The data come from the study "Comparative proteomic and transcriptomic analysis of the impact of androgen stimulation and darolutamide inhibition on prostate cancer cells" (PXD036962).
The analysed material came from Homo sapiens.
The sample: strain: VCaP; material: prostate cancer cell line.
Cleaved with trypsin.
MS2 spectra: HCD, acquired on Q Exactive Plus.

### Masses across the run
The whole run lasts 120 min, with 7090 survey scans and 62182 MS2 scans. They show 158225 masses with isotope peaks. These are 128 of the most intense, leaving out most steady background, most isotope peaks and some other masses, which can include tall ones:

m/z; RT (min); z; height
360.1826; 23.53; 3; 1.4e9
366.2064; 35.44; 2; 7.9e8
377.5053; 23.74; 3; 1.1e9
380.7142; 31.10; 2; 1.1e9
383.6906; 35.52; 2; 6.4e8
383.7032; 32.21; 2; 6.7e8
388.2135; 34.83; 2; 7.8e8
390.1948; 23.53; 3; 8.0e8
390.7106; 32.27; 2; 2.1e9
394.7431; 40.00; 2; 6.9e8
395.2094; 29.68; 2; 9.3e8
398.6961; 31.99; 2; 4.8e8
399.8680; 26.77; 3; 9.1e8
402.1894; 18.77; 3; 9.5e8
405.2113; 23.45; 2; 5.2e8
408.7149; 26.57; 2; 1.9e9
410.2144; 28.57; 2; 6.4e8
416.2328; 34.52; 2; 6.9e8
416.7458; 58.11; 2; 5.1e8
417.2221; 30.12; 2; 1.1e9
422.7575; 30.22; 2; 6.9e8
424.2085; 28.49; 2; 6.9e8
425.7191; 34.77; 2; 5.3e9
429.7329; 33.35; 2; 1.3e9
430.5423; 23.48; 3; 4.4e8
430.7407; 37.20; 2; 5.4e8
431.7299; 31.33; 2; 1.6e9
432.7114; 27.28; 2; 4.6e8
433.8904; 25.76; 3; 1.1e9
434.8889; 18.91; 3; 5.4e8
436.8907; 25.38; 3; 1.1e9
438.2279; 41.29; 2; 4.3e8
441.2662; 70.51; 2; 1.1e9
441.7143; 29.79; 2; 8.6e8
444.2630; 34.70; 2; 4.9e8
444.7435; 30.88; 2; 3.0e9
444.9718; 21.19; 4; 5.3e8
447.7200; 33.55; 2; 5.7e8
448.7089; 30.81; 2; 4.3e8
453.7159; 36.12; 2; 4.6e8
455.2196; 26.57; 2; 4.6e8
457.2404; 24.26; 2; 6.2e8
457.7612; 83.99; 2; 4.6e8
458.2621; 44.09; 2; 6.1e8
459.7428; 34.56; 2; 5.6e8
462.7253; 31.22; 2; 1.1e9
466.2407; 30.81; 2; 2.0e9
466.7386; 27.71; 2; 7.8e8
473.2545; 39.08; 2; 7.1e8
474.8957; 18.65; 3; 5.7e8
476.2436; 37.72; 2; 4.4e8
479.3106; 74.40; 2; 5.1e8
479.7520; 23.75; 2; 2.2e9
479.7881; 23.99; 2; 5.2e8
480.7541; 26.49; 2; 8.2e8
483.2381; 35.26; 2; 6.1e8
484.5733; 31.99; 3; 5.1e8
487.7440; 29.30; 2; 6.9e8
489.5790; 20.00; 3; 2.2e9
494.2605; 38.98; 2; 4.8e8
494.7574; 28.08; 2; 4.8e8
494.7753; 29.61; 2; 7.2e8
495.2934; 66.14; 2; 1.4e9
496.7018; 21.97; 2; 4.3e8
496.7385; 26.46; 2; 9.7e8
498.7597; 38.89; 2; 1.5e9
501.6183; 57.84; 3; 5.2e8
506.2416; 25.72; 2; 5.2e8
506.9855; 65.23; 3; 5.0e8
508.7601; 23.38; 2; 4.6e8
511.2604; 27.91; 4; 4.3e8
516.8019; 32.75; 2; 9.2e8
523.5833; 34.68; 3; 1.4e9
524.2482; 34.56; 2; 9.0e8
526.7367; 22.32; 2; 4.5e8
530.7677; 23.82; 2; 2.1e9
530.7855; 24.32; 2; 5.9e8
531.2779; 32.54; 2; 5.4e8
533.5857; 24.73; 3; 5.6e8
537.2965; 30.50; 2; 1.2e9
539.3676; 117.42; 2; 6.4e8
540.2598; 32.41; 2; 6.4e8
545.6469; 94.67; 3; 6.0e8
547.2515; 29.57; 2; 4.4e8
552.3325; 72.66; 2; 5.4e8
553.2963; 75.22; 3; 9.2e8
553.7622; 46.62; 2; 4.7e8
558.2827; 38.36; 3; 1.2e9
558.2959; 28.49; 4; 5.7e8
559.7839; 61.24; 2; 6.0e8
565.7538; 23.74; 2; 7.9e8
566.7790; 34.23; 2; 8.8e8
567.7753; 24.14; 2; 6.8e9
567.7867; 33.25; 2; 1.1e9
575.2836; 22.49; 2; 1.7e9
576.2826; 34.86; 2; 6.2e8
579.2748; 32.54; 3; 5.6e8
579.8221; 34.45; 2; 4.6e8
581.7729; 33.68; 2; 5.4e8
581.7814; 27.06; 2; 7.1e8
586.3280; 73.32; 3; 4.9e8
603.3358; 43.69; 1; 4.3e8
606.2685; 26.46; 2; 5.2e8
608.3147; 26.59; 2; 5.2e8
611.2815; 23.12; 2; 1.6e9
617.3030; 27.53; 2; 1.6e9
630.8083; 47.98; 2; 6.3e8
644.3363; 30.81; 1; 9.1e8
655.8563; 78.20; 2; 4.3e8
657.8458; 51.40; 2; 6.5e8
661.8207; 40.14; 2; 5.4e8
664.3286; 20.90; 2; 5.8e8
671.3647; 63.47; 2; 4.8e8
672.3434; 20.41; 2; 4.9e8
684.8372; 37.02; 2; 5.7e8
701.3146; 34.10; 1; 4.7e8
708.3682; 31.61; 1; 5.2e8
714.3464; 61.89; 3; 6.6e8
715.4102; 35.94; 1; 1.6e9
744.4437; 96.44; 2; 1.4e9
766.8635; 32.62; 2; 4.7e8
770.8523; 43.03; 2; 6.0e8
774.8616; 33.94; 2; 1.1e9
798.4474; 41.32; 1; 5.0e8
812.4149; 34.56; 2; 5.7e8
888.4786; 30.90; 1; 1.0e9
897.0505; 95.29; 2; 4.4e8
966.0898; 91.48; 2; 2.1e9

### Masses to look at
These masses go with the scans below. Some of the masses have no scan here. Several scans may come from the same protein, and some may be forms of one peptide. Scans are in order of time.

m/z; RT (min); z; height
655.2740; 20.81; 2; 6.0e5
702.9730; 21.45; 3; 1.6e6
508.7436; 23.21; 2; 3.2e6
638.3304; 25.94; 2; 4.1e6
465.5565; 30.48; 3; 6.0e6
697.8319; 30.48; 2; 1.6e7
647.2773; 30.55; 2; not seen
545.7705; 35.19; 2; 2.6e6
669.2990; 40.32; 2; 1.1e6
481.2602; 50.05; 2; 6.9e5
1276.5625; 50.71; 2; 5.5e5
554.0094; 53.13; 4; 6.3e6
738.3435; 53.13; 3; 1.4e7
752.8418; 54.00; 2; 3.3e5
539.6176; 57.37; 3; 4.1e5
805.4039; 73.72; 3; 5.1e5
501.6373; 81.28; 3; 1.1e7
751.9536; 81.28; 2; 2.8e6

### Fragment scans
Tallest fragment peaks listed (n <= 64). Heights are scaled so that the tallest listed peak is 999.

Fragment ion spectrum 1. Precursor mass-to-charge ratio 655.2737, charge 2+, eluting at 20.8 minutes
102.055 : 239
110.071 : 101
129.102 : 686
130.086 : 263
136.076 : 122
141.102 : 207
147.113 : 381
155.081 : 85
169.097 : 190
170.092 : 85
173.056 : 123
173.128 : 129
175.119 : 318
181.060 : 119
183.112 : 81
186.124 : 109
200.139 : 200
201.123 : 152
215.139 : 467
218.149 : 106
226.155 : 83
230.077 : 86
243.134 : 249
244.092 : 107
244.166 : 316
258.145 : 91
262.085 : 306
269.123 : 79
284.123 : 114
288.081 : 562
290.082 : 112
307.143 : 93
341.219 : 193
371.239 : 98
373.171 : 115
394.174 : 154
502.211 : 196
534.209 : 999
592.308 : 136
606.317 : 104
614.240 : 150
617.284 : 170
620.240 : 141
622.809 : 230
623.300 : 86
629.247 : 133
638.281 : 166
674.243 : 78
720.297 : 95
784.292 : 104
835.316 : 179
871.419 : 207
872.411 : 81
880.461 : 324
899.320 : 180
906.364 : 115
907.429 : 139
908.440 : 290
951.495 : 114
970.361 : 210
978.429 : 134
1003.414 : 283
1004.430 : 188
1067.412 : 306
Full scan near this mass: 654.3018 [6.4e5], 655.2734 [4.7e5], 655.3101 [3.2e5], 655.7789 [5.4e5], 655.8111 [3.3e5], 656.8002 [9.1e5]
Peaks accounted for: {"y(9)²⁺": 534.209, "y(1)-H2O": 129.102, "a(2)": 215.139, "y(1)": 147.113, "y(9)": 1067.412, "y(9)-CH4SO": 1003.414, "y(1)-NH3": 130.086, "b(2)": 243.134, "immonium E": 102.055, "y(8)": 970.361, "y(9)-CH4SO²⁺": 502.211, "y(7)": 899.320, "y(3)": 394.174, "y(5)-NH3": 620.240, "y(8)-CH4SO": 906.364, "internal PAD": 284.123, "y(6)": 784.292, "y(6)-CH4SO": 720.297, "y(2)": 307.143, "internal PADM[Oxidation]NE": 674.243}
Best match: IEPADM[Oxidation]NESC[Carbamidomethyl]K [very high, 99%]

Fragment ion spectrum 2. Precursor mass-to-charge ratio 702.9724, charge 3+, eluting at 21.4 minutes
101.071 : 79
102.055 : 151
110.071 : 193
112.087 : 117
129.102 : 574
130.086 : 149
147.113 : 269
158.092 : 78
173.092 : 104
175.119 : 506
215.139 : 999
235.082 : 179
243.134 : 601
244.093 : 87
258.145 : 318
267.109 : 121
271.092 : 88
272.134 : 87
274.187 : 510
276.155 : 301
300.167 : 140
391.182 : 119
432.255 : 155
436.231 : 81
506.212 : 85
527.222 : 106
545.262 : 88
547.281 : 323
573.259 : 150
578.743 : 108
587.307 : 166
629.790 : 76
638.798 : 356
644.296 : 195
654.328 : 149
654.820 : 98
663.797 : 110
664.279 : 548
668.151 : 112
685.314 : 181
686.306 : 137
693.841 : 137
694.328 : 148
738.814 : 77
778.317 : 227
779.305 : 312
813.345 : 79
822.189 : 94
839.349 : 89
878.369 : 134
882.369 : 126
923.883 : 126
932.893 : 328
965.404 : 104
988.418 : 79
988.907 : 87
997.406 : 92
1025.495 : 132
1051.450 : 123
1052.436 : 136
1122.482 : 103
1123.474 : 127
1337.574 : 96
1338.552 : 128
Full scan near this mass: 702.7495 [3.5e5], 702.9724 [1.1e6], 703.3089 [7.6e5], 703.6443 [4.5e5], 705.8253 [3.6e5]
Peaks accounted for: {"a(2)": 215.139, "b(2)": 243.134, "y(1)-H2O": 129.102, "y(6)": 664.279, "y(18)²⁺": 932.893, "y(2)-H2O": 258.145, "y(7)": 779.305, "y(2)": 276.155, "y(1)": 147.113, "immonium H": 110.071, "immonium E": 102.055, "y(1)-NH3": 130.086, "y(10)": 1052.436, "y(8)": 878.369, "y(11)": 1123.474, "y(17)²⁺": 882.369, "y(18)-H2O²⁺": 923.883, "y(3)": 391.182, "y(9)": 965.404, "y(19)²⁺": 997.406, "b(8)-NH3": 839.349, "y(19)-NH3²⁺": 988.907, "y(4)": 506.212, "immonium Q": 101.071}
Best match: IETSSNHSQASSVN[Deamidated]GTDDEK [very high, 98%]

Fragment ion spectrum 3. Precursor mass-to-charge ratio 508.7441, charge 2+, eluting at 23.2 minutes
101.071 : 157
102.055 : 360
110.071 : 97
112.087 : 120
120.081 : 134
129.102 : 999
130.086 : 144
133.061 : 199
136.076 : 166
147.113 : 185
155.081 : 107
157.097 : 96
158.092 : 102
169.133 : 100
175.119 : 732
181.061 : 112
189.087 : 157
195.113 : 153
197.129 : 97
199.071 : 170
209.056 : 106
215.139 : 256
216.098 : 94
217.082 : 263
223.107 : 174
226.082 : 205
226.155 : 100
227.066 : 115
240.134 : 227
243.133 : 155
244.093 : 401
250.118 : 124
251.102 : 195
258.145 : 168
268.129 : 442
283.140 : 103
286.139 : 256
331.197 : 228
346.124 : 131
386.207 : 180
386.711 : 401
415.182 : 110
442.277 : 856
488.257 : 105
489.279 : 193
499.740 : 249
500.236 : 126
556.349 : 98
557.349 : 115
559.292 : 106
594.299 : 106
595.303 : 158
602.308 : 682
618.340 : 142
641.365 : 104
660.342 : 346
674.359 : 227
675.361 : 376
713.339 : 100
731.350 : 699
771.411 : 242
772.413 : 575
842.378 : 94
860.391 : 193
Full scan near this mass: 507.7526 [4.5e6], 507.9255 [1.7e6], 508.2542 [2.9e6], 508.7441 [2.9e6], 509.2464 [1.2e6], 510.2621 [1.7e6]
Peaks accounted for: {"a(1)": 129.102, "y(4)": 442.277, "y(1)": 175.119, "y(6)": 731.350, "y(5)": 602.308, "b(2)-H2O": 268.129, "immonium E": 102.055, "b(2)": 286.139, "precursor-H2O²⁺": 499.740, "y(7)": 860.391, "a(2)": 258.145, "precursor-NH3²⁺": 500.236, "immonium R-NH3": 112.087, "b(3)": 415.182, "y(1)-NH3": 158.092, "y(6)-H2O": 713.339, "b(1)": 157.097, "b(7)": 842.378}
Best match: [Formyl]-KEEC[Carbamidomethyl]PAVR [moderate, 80%] / K[Formyl]EEC[Carbamidomethyl]PAVR [very low, 10%]
The site of the modification is ambiguous.

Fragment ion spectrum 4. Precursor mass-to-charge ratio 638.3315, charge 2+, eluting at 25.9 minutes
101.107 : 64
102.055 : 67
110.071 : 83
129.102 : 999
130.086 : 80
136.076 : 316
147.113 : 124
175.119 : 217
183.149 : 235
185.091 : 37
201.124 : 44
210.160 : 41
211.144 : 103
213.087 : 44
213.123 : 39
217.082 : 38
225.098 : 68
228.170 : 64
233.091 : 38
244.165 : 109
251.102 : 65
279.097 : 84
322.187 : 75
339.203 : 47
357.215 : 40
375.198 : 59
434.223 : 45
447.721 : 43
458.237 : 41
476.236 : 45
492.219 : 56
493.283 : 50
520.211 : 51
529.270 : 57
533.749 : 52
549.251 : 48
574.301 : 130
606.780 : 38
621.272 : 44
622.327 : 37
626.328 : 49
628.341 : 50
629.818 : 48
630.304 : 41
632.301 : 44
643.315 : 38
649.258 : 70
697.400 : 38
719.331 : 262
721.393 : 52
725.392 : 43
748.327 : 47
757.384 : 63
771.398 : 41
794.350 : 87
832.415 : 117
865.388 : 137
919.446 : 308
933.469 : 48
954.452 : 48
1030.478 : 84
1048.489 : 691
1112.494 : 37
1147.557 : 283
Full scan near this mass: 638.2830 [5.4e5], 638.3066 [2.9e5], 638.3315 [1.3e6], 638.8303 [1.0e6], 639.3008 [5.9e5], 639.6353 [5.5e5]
Peaks accounted for: {"y(9)": 1048.489, "y(8)": 919.446, "y(10)": 1147.557, "y(6)": 719.331, "y(1)": 175.119, "y(7)": 832.415, "b(2)-NH3": 211.144, "y(9)-H2O": 1030.478, "immonium E": 102.055, "a(1)": 101.107, "b(2)": 228.170, "y(3)": 375.198, "precursor-NH3²⁺": 629.818, "b(3)-H2O": 339.203, "y(5)": 632.301, "b(2)-H2O": 210.160, "b(3)": 357.215}
Best match: KVESLSQEAER [very high, 99%]

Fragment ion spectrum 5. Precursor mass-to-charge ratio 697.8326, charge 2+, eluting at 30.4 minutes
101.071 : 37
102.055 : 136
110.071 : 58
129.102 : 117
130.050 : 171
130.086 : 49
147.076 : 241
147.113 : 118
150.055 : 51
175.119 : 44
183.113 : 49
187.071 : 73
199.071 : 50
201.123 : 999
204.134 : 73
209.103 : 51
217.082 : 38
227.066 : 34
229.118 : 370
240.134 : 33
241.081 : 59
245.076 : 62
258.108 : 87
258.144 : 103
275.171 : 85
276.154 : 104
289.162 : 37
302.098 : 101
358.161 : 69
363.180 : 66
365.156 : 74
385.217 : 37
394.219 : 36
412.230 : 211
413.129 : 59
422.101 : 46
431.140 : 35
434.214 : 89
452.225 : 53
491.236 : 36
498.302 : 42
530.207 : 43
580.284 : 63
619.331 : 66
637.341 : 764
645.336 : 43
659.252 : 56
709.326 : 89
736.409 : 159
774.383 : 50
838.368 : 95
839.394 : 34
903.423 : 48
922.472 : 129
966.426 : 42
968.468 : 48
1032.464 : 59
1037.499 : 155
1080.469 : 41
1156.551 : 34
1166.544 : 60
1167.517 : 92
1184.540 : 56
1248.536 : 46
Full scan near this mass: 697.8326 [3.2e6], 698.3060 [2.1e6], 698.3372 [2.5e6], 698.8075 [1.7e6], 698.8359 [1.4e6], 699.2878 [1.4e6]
Peaks accounted for: {"a(2)": 201.123, "y(6)": 637.341, "b(2)": 229.118, "y(4)": 412.230, "y(7)": 736.409, "y(10)": 1037.499, "immonium E": 102.055, "y(9)": 922.472, "y(1)": 147.113, "y(1)-H2O": 129.102, "y(3)-NH3": 258.144, "internal EDG": 302.098, "internal PQHA": 434.214, "y(3)": 275.171, "internal GE": 187.071, "y(2)": 204.134, "b(3)": 358.161, "internal PQH": 363.180, "internal ED": 245.076, "y(11)": 1166.544, "immonium H": 110.071, "b(6)": 659.252, "internal HA": 209.103, "y(1)-NH3": 130.086, "b(12)": 1248.536, "b(5)": 530.207, "internal ED-CO": 217.082, "immonium Q": 101.071, "y(4)-H2O": 394.219, "internal PQHAG": 491.236, "internal EDGE": 431.140, "internal ED-H2O": 227.066}
Best match: DLEDGEVPQHAGK [very high, 99%]

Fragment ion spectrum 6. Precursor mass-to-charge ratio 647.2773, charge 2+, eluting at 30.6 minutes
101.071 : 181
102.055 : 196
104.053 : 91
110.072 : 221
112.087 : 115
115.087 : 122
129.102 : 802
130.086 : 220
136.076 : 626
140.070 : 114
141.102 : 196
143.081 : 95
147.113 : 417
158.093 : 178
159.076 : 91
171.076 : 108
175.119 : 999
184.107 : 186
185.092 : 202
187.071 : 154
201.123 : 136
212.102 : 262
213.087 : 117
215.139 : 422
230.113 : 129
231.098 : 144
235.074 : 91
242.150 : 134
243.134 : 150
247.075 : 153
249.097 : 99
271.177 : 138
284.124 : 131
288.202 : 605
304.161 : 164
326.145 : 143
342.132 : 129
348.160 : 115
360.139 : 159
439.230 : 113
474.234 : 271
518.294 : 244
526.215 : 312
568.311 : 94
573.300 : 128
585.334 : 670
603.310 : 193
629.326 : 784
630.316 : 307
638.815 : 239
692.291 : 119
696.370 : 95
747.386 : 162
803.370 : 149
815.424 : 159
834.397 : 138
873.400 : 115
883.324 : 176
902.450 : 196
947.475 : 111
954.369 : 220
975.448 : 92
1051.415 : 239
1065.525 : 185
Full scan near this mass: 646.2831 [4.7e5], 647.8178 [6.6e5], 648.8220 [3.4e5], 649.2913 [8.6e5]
Against scan 1, the neutral mass is about 15.99 Da lighter. Shared peaks include scan 1's b(2) and y(1). Shifted by that mass, divided by the ion's charge: that scan's y(7) to 883.324, y(8) to 954.369, y(9) to 1051.415, y(9)²⁺ to 526.215.
Peaks accounted for: {"y(1)-H2O": 129.102, "a(2)": 215.139, "y(1)": 147.113, "y(9)²⁺": 526.215, "y(9)": 1051.415, "y(8)": 954.369, "y(1)-NH3": 130.086, "immonium E": 102.055, "y(7)": 883.324, "b(2)": 243.134, "immonium M": 104.053}
Best match: IEPADMNESC[Carbamidomethyl]K [high, 90%]

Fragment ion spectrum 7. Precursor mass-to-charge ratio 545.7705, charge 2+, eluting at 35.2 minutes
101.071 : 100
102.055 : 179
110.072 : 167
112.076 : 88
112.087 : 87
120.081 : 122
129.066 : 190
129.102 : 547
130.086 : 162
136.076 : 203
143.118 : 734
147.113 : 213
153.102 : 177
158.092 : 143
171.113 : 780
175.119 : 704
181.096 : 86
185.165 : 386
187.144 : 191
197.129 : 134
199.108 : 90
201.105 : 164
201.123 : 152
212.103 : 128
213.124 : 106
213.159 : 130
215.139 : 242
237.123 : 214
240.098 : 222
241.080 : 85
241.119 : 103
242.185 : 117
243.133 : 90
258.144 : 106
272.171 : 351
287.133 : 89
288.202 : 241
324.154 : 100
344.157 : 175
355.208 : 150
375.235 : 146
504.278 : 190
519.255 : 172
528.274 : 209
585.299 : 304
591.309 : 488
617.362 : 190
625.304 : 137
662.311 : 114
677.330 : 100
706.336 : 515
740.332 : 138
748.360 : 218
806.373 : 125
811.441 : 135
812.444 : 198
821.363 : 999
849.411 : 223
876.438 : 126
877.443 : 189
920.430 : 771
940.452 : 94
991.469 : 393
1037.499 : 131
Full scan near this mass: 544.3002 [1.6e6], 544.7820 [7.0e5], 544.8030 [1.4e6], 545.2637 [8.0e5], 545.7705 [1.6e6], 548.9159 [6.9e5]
Peaks accounted for: {"y(7)": 821.363, "b(2)": 171.113, "y(8)": 920.430, "a(2)": 143.118, "y(1)": 175.119, "y(6)": 706.336, "y(5)": 591.309, "y(9)": 991.469, "y(2)": 288.202, "y(4)": 504.278, "immonium E": 102.055, "b(2)-H2O": 153.102, "internal SL": 201.123, "y(3)": 375.235, "y(1)-NH3": 158.092, "a(3)": 242.185, "immonium R-NH3": 112.087}
Best match: VAVDDSESLR [very high, 99%]

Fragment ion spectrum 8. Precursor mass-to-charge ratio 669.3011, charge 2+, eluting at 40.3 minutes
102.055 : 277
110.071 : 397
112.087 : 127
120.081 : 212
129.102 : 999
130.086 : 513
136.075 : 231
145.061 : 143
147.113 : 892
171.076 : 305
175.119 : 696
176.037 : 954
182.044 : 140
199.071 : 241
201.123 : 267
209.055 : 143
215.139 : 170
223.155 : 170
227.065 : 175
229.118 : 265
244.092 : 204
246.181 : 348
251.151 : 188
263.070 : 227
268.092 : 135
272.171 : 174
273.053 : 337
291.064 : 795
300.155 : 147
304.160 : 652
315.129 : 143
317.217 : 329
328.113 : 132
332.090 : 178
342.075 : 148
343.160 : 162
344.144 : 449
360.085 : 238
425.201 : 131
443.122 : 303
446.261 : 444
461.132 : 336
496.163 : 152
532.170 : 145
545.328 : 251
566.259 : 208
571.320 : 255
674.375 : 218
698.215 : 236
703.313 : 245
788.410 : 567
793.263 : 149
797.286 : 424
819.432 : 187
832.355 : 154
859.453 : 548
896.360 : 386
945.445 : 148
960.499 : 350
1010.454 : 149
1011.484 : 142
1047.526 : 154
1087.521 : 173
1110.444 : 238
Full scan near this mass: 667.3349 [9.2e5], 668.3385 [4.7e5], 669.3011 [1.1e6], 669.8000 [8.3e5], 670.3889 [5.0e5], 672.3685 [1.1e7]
Peaks accounted for: {"y(1)-H2O": 129.102, "b(1)": 176.037, "y(1)": 147.113, "b(2)": 291.064, "y(7)": 788.410, "y(8)": 859.453, "y(1)-NH3": 130.086, "y(4)": 446.261, "y(9)": 960.499, "y(2)": 246.181, "b(2)-H2O": 273.053, "b(4)-H2O": 461.132, "y(3)": 317.217, "immonium E": 102.055, "internal EV-CO": 201.123, "internal EV": 229.118, "y(5)": 545.328, "b(3)-H2O": 360.085, "a(2)": 263.070, "y(6)": 674.375, "internal NE": 244.092, "b(2)-CH4SO": 227.065, "internal NEV": 343.160, "y(10)": 1047.526, "b(7)": 793.263, "internal VEA": 300.155, "b(5)-H2O": 532.170, "internal ANE": 315.129}
Best match: [Formyl]-M[Oxidation]DSTANEVEAVK [high, 90%]

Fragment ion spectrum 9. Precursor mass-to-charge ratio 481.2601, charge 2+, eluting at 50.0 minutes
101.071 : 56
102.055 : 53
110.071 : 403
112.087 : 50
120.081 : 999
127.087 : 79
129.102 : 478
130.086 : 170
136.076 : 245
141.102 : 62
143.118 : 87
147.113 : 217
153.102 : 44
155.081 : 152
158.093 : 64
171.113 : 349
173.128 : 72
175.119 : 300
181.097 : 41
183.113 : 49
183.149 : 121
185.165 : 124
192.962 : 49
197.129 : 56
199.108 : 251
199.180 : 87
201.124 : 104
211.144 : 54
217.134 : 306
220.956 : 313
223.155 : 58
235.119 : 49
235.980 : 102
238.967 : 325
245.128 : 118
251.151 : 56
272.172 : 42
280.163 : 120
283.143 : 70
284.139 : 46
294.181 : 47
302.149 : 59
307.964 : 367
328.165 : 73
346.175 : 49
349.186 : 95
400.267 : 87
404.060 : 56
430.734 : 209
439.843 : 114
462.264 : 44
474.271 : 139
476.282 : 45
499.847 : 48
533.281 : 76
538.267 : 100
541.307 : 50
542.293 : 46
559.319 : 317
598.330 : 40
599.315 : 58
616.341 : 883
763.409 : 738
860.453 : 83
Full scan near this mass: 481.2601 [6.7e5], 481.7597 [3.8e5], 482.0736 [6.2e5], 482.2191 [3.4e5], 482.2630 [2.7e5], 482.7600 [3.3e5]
Peaks accounted for: {"immonium F": 120.081, "y(6)": 616.341, "y(7)": 763.409, "a(2)": 171.113, "y(5)": 559.319, "internal PF-CO": 217.134, "y(1)": 175.119, "b(2)": 199.108, "y(8)²⁺": 430.734, "internal GP": 155.081, "internal PL-CO": 183.149, "y(5)²⁺": 280.163, "internal PF": 245.128, "internal LS": 201.124, "y(3)": 349.186, "y(8)": 860.453, "internal GP-CO": 127.087, "b(3)-H2O": 328.165, "internal LS-CO": 173.128, "y(1)-NH3": 158.093, "internal PFG": 302.149, "y(6)-NH3": 599.315, "internal PL": 211.144, "immonium R-NH3": 112.087, "y(5)-H2O": 541.307, "internal LS-H2O": 183.113, "b(3)": 346.175, "y(5)-NH3": 542.293, "y(4)": 462.264, "b(2)-H2O": 181.097, "y(6)-H2O": 598.330}
Best match: TPFGPLSSR [very high, 99%]

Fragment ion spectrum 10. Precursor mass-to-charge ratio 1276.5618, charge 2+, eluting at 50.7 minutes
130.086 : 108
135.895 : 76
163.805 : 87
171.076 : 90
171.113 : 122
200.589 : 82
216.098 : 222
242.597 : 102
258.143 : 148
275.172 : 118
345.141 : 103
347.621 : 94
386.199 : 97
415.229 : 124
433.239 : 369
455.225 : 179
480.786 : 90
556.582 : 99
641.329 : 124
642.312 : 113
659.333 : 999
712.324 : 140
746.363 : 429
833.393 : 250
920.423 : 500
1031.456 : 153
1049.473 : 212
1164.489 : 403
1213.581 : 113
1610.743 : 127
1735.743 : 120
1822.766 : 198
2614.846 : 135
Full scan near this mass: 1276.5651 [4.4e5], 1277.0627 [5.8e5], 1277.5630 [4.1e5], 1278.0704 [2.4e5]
Peaks accounted for: {"y(6)": 659.333, "y(9)": 920.423, "y(7)": 746.363, "y(11)": 1164.489, "y(4)": 433.239, "y(8)": 833.393, "internal NT": 216.098, "y(10)": 1049.473, "y(17)": 1822.766, "b(5)-H2O": 455.225, "y(10)-H2O": 1031.456, "y(2)-NH3": 258.143, "b(7)-H2O": 712.324, "y(4)-H2O": 415.229, "y(6)-H2O": 641.329, "b(2)": 171.113, "y(16)": 1735.743, "y(2)": 275.172, "y(6)-NH3": 642.312, "y(1)-NH3": 130.086, "internal SQE": 345.141, "b(4)": 386.199}
Best match: GLNTSQESDDDILDESSSPEGTQK [very high, 99%]

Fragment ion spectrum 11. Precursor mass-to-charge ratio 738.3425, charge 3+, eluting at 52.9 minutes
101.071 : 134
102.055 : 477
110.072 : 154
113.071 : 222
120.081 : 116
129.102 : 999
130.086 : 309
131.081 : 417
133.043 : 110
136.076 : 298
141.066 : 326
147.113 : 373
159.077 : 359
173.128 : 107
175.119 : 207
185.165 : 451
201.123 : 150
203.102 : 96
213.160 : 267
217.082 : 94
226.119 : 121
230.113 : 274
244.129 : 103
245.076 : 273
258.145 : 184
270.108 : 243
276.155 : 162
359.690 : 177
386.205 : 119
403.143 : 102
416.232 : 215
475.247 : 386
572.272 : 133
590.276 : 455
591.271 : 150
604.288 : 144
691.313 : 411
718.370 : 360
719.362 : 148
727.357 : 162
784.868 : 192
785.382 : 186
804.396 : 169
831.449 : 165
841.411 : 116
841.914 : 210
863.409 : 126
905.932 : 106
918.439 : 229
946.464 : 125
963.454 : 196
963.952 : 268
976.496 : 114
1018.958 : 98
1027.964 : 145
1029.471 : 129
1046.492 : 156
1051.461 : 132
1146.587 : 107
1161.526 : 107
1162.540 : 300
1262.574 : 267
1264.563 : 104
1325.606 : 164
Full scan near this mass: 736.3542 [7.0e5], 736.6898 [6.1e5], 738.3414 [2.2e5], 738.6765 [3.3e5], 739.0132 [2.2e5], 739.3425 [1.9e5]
Peaks accounted for: {"y(1)-H2O": 129.102, "immonium E": 102.055, "y(5)": 590.276, "a(2)": 131.081, "y(4)": 475.247, "y(1)": 147.113, "y(6)": 718.370, "b(2)": 159.077, "b(2)-H2O": 141.066, "y(1)-NH3": 130.086, "y(10)": 1162.540, "immonium Y": 136.076, "internal ED": 245.076, "y(16)²⁺+i": 963.952, "b(3)-H2O": 270.108, "y(7)²⁺": 416.232, "y(14)²⁺+i": 841.914, "y(16)²⁺": 963.454, "y(13)²⁺": 784.868, "y(2)-H2O": 258.145, "y(6)²⁺": 359.690, "y(7)": 831.449, "y(11)": 1325.606, "y(2)": 276.155, "y(12)²⁺": 727.357, "y(17)²⁺": 1027.964, "immonium Q": 101.071, "y(5)-H2O": 572.272, "b(9)": 1051.461, "y(8)": 946.464, "y(3)-H2O": 386.205, "y(14)²⁺": 841.411, "y(15)²⁺": 905.932, "internal DK": 244.129, "b(4)": 403.143, "y(17)-H2O²⁺": 1018.958, "internal SE": 217.082}
Best match: GTEDELDKYSEDLKDAQEK [very high, 99%]

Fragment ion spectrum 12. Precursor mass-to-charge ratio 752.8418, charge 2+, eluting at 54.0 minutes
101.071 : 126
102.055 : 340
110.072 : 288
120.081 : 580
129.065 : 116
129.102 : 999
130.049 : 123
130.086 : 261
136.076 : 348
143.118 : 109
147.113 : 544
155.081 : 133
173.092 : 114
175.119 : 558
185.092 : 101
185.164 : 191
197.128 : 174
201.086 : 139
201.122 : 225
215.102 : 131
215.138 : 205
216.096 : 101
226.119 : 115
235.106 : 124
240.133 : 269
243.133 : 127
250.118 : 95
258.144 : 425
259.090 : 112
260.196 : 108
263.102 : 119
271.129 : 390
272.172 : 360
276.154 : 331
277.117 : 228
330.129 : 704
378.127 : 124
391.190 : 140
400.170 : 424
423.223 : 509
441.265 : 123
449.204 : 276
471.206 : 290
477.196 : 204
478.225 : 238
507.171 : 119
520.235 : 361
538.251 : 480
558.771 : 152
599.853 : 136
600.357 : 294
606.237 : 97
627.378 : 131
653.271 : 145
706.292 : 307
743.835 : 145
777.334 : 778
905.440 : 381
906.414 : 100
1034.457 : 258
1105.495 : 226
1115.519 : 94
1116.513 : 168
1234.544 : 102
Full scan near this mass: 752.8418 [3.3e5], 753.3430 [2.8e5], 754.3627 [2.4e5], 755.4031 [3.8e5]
Peaks accounted for: {"y(7)": 777.334, "internal EEA": 330.129, "y(1)": 175.119, "b(3)": 400.170, "b(2)": 271.129, "y(8)": 905.440, "y(4)": 520.235, "immonium E": 102.055, "y(6)": 706.292, "b(4)": 471.206, "y(9)": 1034.457, "y(10)": 1105.495, "precursor-H2O²⁺": 743.835, "y(3)": 391.190, "a(2)": 243.133, "y(11)": 1234.544}
Best match: [Formyl]-LEEAEKAADESER [high, 85%] / another sequence or form [very low, 15%]

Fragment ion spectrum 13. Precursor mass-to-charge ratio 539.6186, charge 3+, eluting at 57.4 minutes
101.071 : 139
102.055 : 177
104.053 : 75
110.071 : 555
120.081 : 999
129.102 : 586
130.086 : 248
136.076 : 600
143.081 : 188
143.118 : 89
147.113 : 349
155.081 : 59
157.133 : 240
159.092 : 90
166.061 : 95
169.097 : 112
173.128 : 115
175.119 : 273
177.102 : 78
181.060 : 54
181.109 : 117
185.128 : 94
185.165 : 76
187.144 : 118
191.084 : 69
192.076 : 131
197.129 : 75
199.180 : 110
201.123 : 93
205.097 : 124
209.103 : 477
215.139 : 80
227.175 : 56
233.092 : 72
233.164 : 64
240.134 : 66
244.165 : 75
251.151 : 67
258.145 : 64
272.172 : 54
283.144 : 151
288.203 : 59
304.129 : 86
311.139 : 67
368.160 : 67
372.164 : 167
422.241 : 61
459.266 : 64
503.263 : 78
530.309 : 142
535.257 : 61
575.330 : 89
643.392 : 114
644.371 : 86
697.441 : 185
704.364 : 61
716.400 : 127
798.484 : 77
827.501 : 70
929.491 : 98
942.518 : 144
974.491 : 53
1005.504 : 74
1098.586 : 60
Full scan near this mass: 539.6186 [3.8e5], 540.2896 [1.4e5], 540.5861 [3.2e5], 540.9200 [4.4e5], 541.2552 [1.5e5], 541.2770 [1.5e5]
Peaks accounted for: {"immonium F": 120.081, "immonium Y": 136.076, "y(1)-H2O": 129.102, "immonium H": 110.071, "b(2)": 209.103, "y(1)": 147.113, "y(1)-NH3": 130.086, "b(3)": 372.164, "internal YF-CO": 283.144, "y(9)": 942.518, "immonium Q": 101.071, "internal FG": 205.097, "a(2)": 181.109, "internal FG-CO": 177.102, "internal HL": 251.151, "internal YFG": 368.160, "internal YF": 311.139, "y(2)-NH3": 258.145, "y(3)": 422.241, "y(11)": 1098.586}
Best match: AHYFGVGGGVHLFQK [high, 90%]

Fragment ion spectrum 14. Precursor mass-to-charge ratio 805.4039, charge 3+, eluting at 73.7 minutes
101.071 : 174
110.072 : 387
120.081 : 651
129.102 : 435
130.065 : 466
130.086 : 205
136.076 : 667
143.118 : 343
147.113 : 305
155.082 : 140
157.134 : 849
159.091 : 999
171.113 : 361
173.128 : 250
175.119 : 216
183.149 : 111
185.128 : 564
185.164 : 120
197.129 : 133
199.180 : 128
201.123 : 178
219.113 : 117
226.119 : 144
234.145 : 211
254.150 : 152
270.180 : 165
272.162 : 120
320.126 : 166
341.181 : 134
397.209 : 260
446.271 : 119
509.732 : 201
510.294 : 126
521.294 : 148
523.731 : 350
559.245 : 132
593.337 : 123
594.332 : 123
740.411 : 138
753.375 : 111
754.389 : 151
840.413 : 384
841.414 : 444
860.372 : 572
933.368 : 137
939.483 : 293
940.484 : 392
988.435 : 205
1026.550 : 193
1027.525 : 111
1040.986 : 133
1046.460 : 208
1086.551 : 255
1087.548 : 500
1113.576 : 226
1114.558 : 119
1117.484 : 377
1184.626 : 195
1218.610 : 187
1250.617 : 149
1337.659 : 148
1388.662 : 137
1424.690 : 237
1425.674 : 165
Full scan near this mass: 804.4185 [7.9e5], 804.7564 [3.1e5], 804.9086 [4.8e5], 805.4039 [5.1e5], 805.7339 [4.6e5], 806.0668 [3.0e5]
Peaks accounted for: {"immonium W": 159.091, "immonium Y": 136.076, "immonium F": 120.081, "b(7)": 860.372, "y(1)-H2O": 129.102, "immonium H": 110.072, "b(9)": 1117.484, "b(8)²⁺": 523.731, "y(1)": 147.113, "y(3)": 397.209, "y(11)": 1113.576, "y(2)": 234.145, "b(8)": 1046.460, "y(1)-NH3": 130.086, "y(12)": 1184.626, "y(10)": 1026.550, "b(12)": 1388.662, "b(9)²⁺": 559.245, "y(4)": 510.294}
Best match: HVM[Oxidation]NFTNWAIASGSSTALLYSK [high, 90%]
Looks chimeric with: AISSYFVSTMSSSIK, charge 2, m/z 804.40; its peaks: b(2) 185.128, b(3) 272.162, y(5) 521.294, y(8) 840.413, y(9) 939.483, y(10) 1086.551

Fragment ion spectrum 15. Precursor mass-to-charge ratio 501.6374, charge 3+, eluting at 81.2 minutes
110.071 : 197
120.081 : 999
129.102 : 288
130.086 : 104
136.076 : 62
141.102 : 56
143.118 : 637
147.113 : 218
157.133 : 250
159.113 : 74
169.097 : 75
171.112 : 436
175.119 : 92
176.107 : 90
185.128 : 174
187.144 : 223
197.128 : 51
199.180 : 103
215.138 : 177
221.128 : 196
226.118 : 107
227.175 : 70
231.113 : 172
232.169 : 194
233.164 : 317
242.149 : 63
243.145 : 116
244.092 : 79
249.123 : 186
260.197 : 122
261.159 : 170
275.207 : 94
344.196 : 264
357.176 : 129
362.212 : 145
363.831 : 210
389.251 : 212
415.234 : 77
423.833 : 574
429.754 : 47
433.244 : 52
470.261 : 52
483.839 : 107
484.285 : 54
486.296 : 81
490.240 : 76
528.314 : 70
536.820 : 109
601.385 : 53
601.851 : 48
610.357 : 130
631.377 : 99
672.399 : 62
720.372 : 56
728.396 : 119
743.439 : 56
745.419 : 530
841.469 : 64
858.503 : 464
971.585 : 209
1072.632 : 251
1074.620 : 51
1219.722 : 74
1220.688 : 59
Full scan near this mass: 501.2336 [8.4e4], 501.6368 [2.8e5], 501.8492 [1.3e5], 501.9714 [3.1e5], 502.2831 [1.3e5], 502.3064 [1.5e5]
Peaks accounted for: {"immonium F": 120.081, "a(2)": 143.118, "y(6)": 745.419, "y(7)": 858.503, "b(2)": 171.112, "internal IF-CO": 233.164, "y(1)-H2O": 129.102, "y(9)": 1072.632, "internal AI-CO": 157.133, "internal TL-CO": 187.144, "y(1)": 147.113, "y(3)": 389.251, "y(8)": 971.585, "internal FT-CO": 221.128, "internal FT": 249.123, "internal TL": 215.138, "internal AI": 185.128, "internal FT-H2O": 231.113, "internal IF": 261.159, "y(10)²⁺": 610.357, "internal INE": 357.176, "y(6)-NH3": 728.396, "internal NK": 243.145, "y(9)²⁺": 536.820, "y(1)-NH3": 130.086, "internal LI-CO": 199.180, "y(5)": 631.377, "y(2)": 275.207, "y(8)²⁺": 486.296, "internal NE": 244.092, "internal LI": 227.175, "y(7)-NH3": 841.469, "internal AIFT": 433.244, "internal LINE": 470.261, "internal TL-H2O": 197.128, "y(7)²⁺": 429.754}
Best match: VAIFTLINEINKK [very high, 99%]

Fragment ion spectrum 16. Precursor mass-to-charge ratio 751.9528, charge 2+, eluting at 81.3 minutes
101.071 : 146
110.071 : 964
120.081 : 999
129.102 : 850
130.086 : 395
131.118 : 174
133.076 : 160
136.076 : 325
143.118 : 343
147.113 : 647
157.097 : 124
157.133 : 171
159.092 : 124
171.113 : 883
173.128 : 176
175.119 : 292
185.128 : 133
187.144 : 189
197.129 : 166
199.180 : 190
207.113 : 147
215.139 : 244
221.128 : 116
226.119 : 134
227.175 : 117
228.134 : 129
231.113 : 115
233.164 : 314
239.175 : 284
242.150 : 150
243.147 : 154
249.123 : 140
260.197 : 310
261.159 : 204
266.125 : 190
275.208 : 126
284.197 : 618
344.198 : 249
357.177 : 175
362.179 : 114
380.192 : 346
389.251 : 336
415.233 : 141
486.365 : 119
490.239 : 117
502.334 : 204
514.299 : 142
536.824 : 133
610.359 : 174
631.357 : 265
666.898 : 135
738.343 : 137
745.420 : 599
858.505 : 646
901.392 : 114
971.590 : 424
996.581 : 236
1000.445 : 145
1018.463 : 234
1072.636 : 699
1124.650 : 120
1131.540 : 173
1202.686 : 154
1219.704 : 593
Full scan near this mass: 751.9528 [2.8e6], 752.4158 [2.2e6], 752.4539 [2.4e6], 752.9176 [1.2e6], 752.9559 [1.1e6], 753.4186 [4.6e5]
Same neutral mass as scan 15, in a different charge state and at about the same time. The peaks in common include scan 15's y(2), y(3), y(6), y(7), y(8), y(9), y(9)²⁺ and y(10)²⁺.
Peaks accounted for: {"immonium F": 120.081, "b(2)": 171.113, "y(1)-H2O": 129.102, "y(9)": 1072.636, "y(1)": 147.113, "y(7)": 858.505, "b(3)": 284.197, "y(6)": 745.420, "y(10)": 1219.704, "y(8)": 971.590, "y(1)-NH3": 130.086, "a(2)": 143.118, "y(3)": 389.251, "internal IF-CO": 233.164, "internal TL": 215.139, "internal IF": 261.159, "y(4)": 502.334, "internal LI-CO": 199.180, "internal TL-CO": 187.144, "internal INE": 357.177, "y(10)²⁺": 610.359, "internal AI-CO": 157.133, "internal TL-H2O": 197.129, "internal NK": 243.147, "y(10)-NH3": 1202.686, "b(5)-H2O": 514.299, "internal FT": 249.123, "y(11)²⁺": 666.898, "internal AI": 185.128, "y(9)²⁺": 536.824, "internal IN": 228.134, "y(2)": 275.208, "internal LI": 227.175, "internal FT-CO": 221.128, "internal FT-H2O": 231.113}
Best match: VAIFTLINEINKK [very high, 99%]

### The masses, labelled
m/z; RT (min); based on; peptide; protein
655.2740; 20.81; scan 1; IEPADM[Oxidation]NESC[Carbamidomethyl]K; TRIM33
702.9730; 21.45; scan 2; IETSSNHSQASSVN[Deamidated]GTDDEK; HOMER2
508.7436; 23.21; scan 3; [Formyl]-KEEC[Carbamidomethyl]PAVR (site uncertain); P4HB
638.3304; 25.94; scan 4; KVESLSQEAER; CHMP7
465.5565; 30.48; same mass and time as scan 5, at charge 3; DLEDGEVPQHAGK; BRD3
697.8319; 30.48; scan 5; DLEDGEVPQHAGK; BRD3
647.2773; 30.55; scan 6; IEPADMNESC[Carbamidomethyl]K; TRIM33
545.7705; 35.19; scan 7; VAVDDSESLR; USP34
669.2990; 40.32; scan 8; [Formyl]-M[Oxidation]DSTANEVEAVK; P4HB
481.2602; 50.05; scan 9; TPFGPLSSR; FOXK1
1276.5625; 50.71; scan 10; GLNTSQESDDDILDESSSPEGTQK; ARHGEF16
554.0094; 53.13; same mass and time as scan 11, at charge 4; GTEDELDKYSEDLKDAQEK; TPM4
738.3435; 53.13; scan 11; GTEDELDKYSEDLKDAQEK; TPM4
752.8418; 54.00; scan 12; [Formyl]-LEEAEKAADESER; TPM4 (or a close relative)
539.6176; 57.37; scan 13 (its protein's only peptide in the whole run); AHYFGVGGGVHLFQK; METTL18 (rests on one peptide)
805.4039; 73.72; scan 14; HVM[Oxidation]NFTNWAIASGSSTALLYSK; TRIM33
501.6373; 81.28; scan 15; VAIFTLINEINKK; TRIM33
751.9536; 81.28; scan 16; VAIFTLINEINKK; TRIM33

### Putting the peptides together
- Scans 1, 6, 14, 15 and 16: 3 peptides of E3 ubiquitin-protein ligase TRIM33 (TRIM33, Q9UPN9). These scans cover residues 364-376, 411-432 and 840-850 of its 1127 residues.
- Scans 3 and 8: 2 peptides of Protein disulfide-isomerase (P4HB, P07237). These scans cover residues 309-316 and 425-436 of its 508 residues.
- Scans 11 and 12: 2 peptides of Isoform 2 of Tropomyosin alpha-4 chain (TPM4, P67936-2). These scans cover residues 52-70 and 113-125 of its 284 residues. 1 of the peptides could also come from a close relative.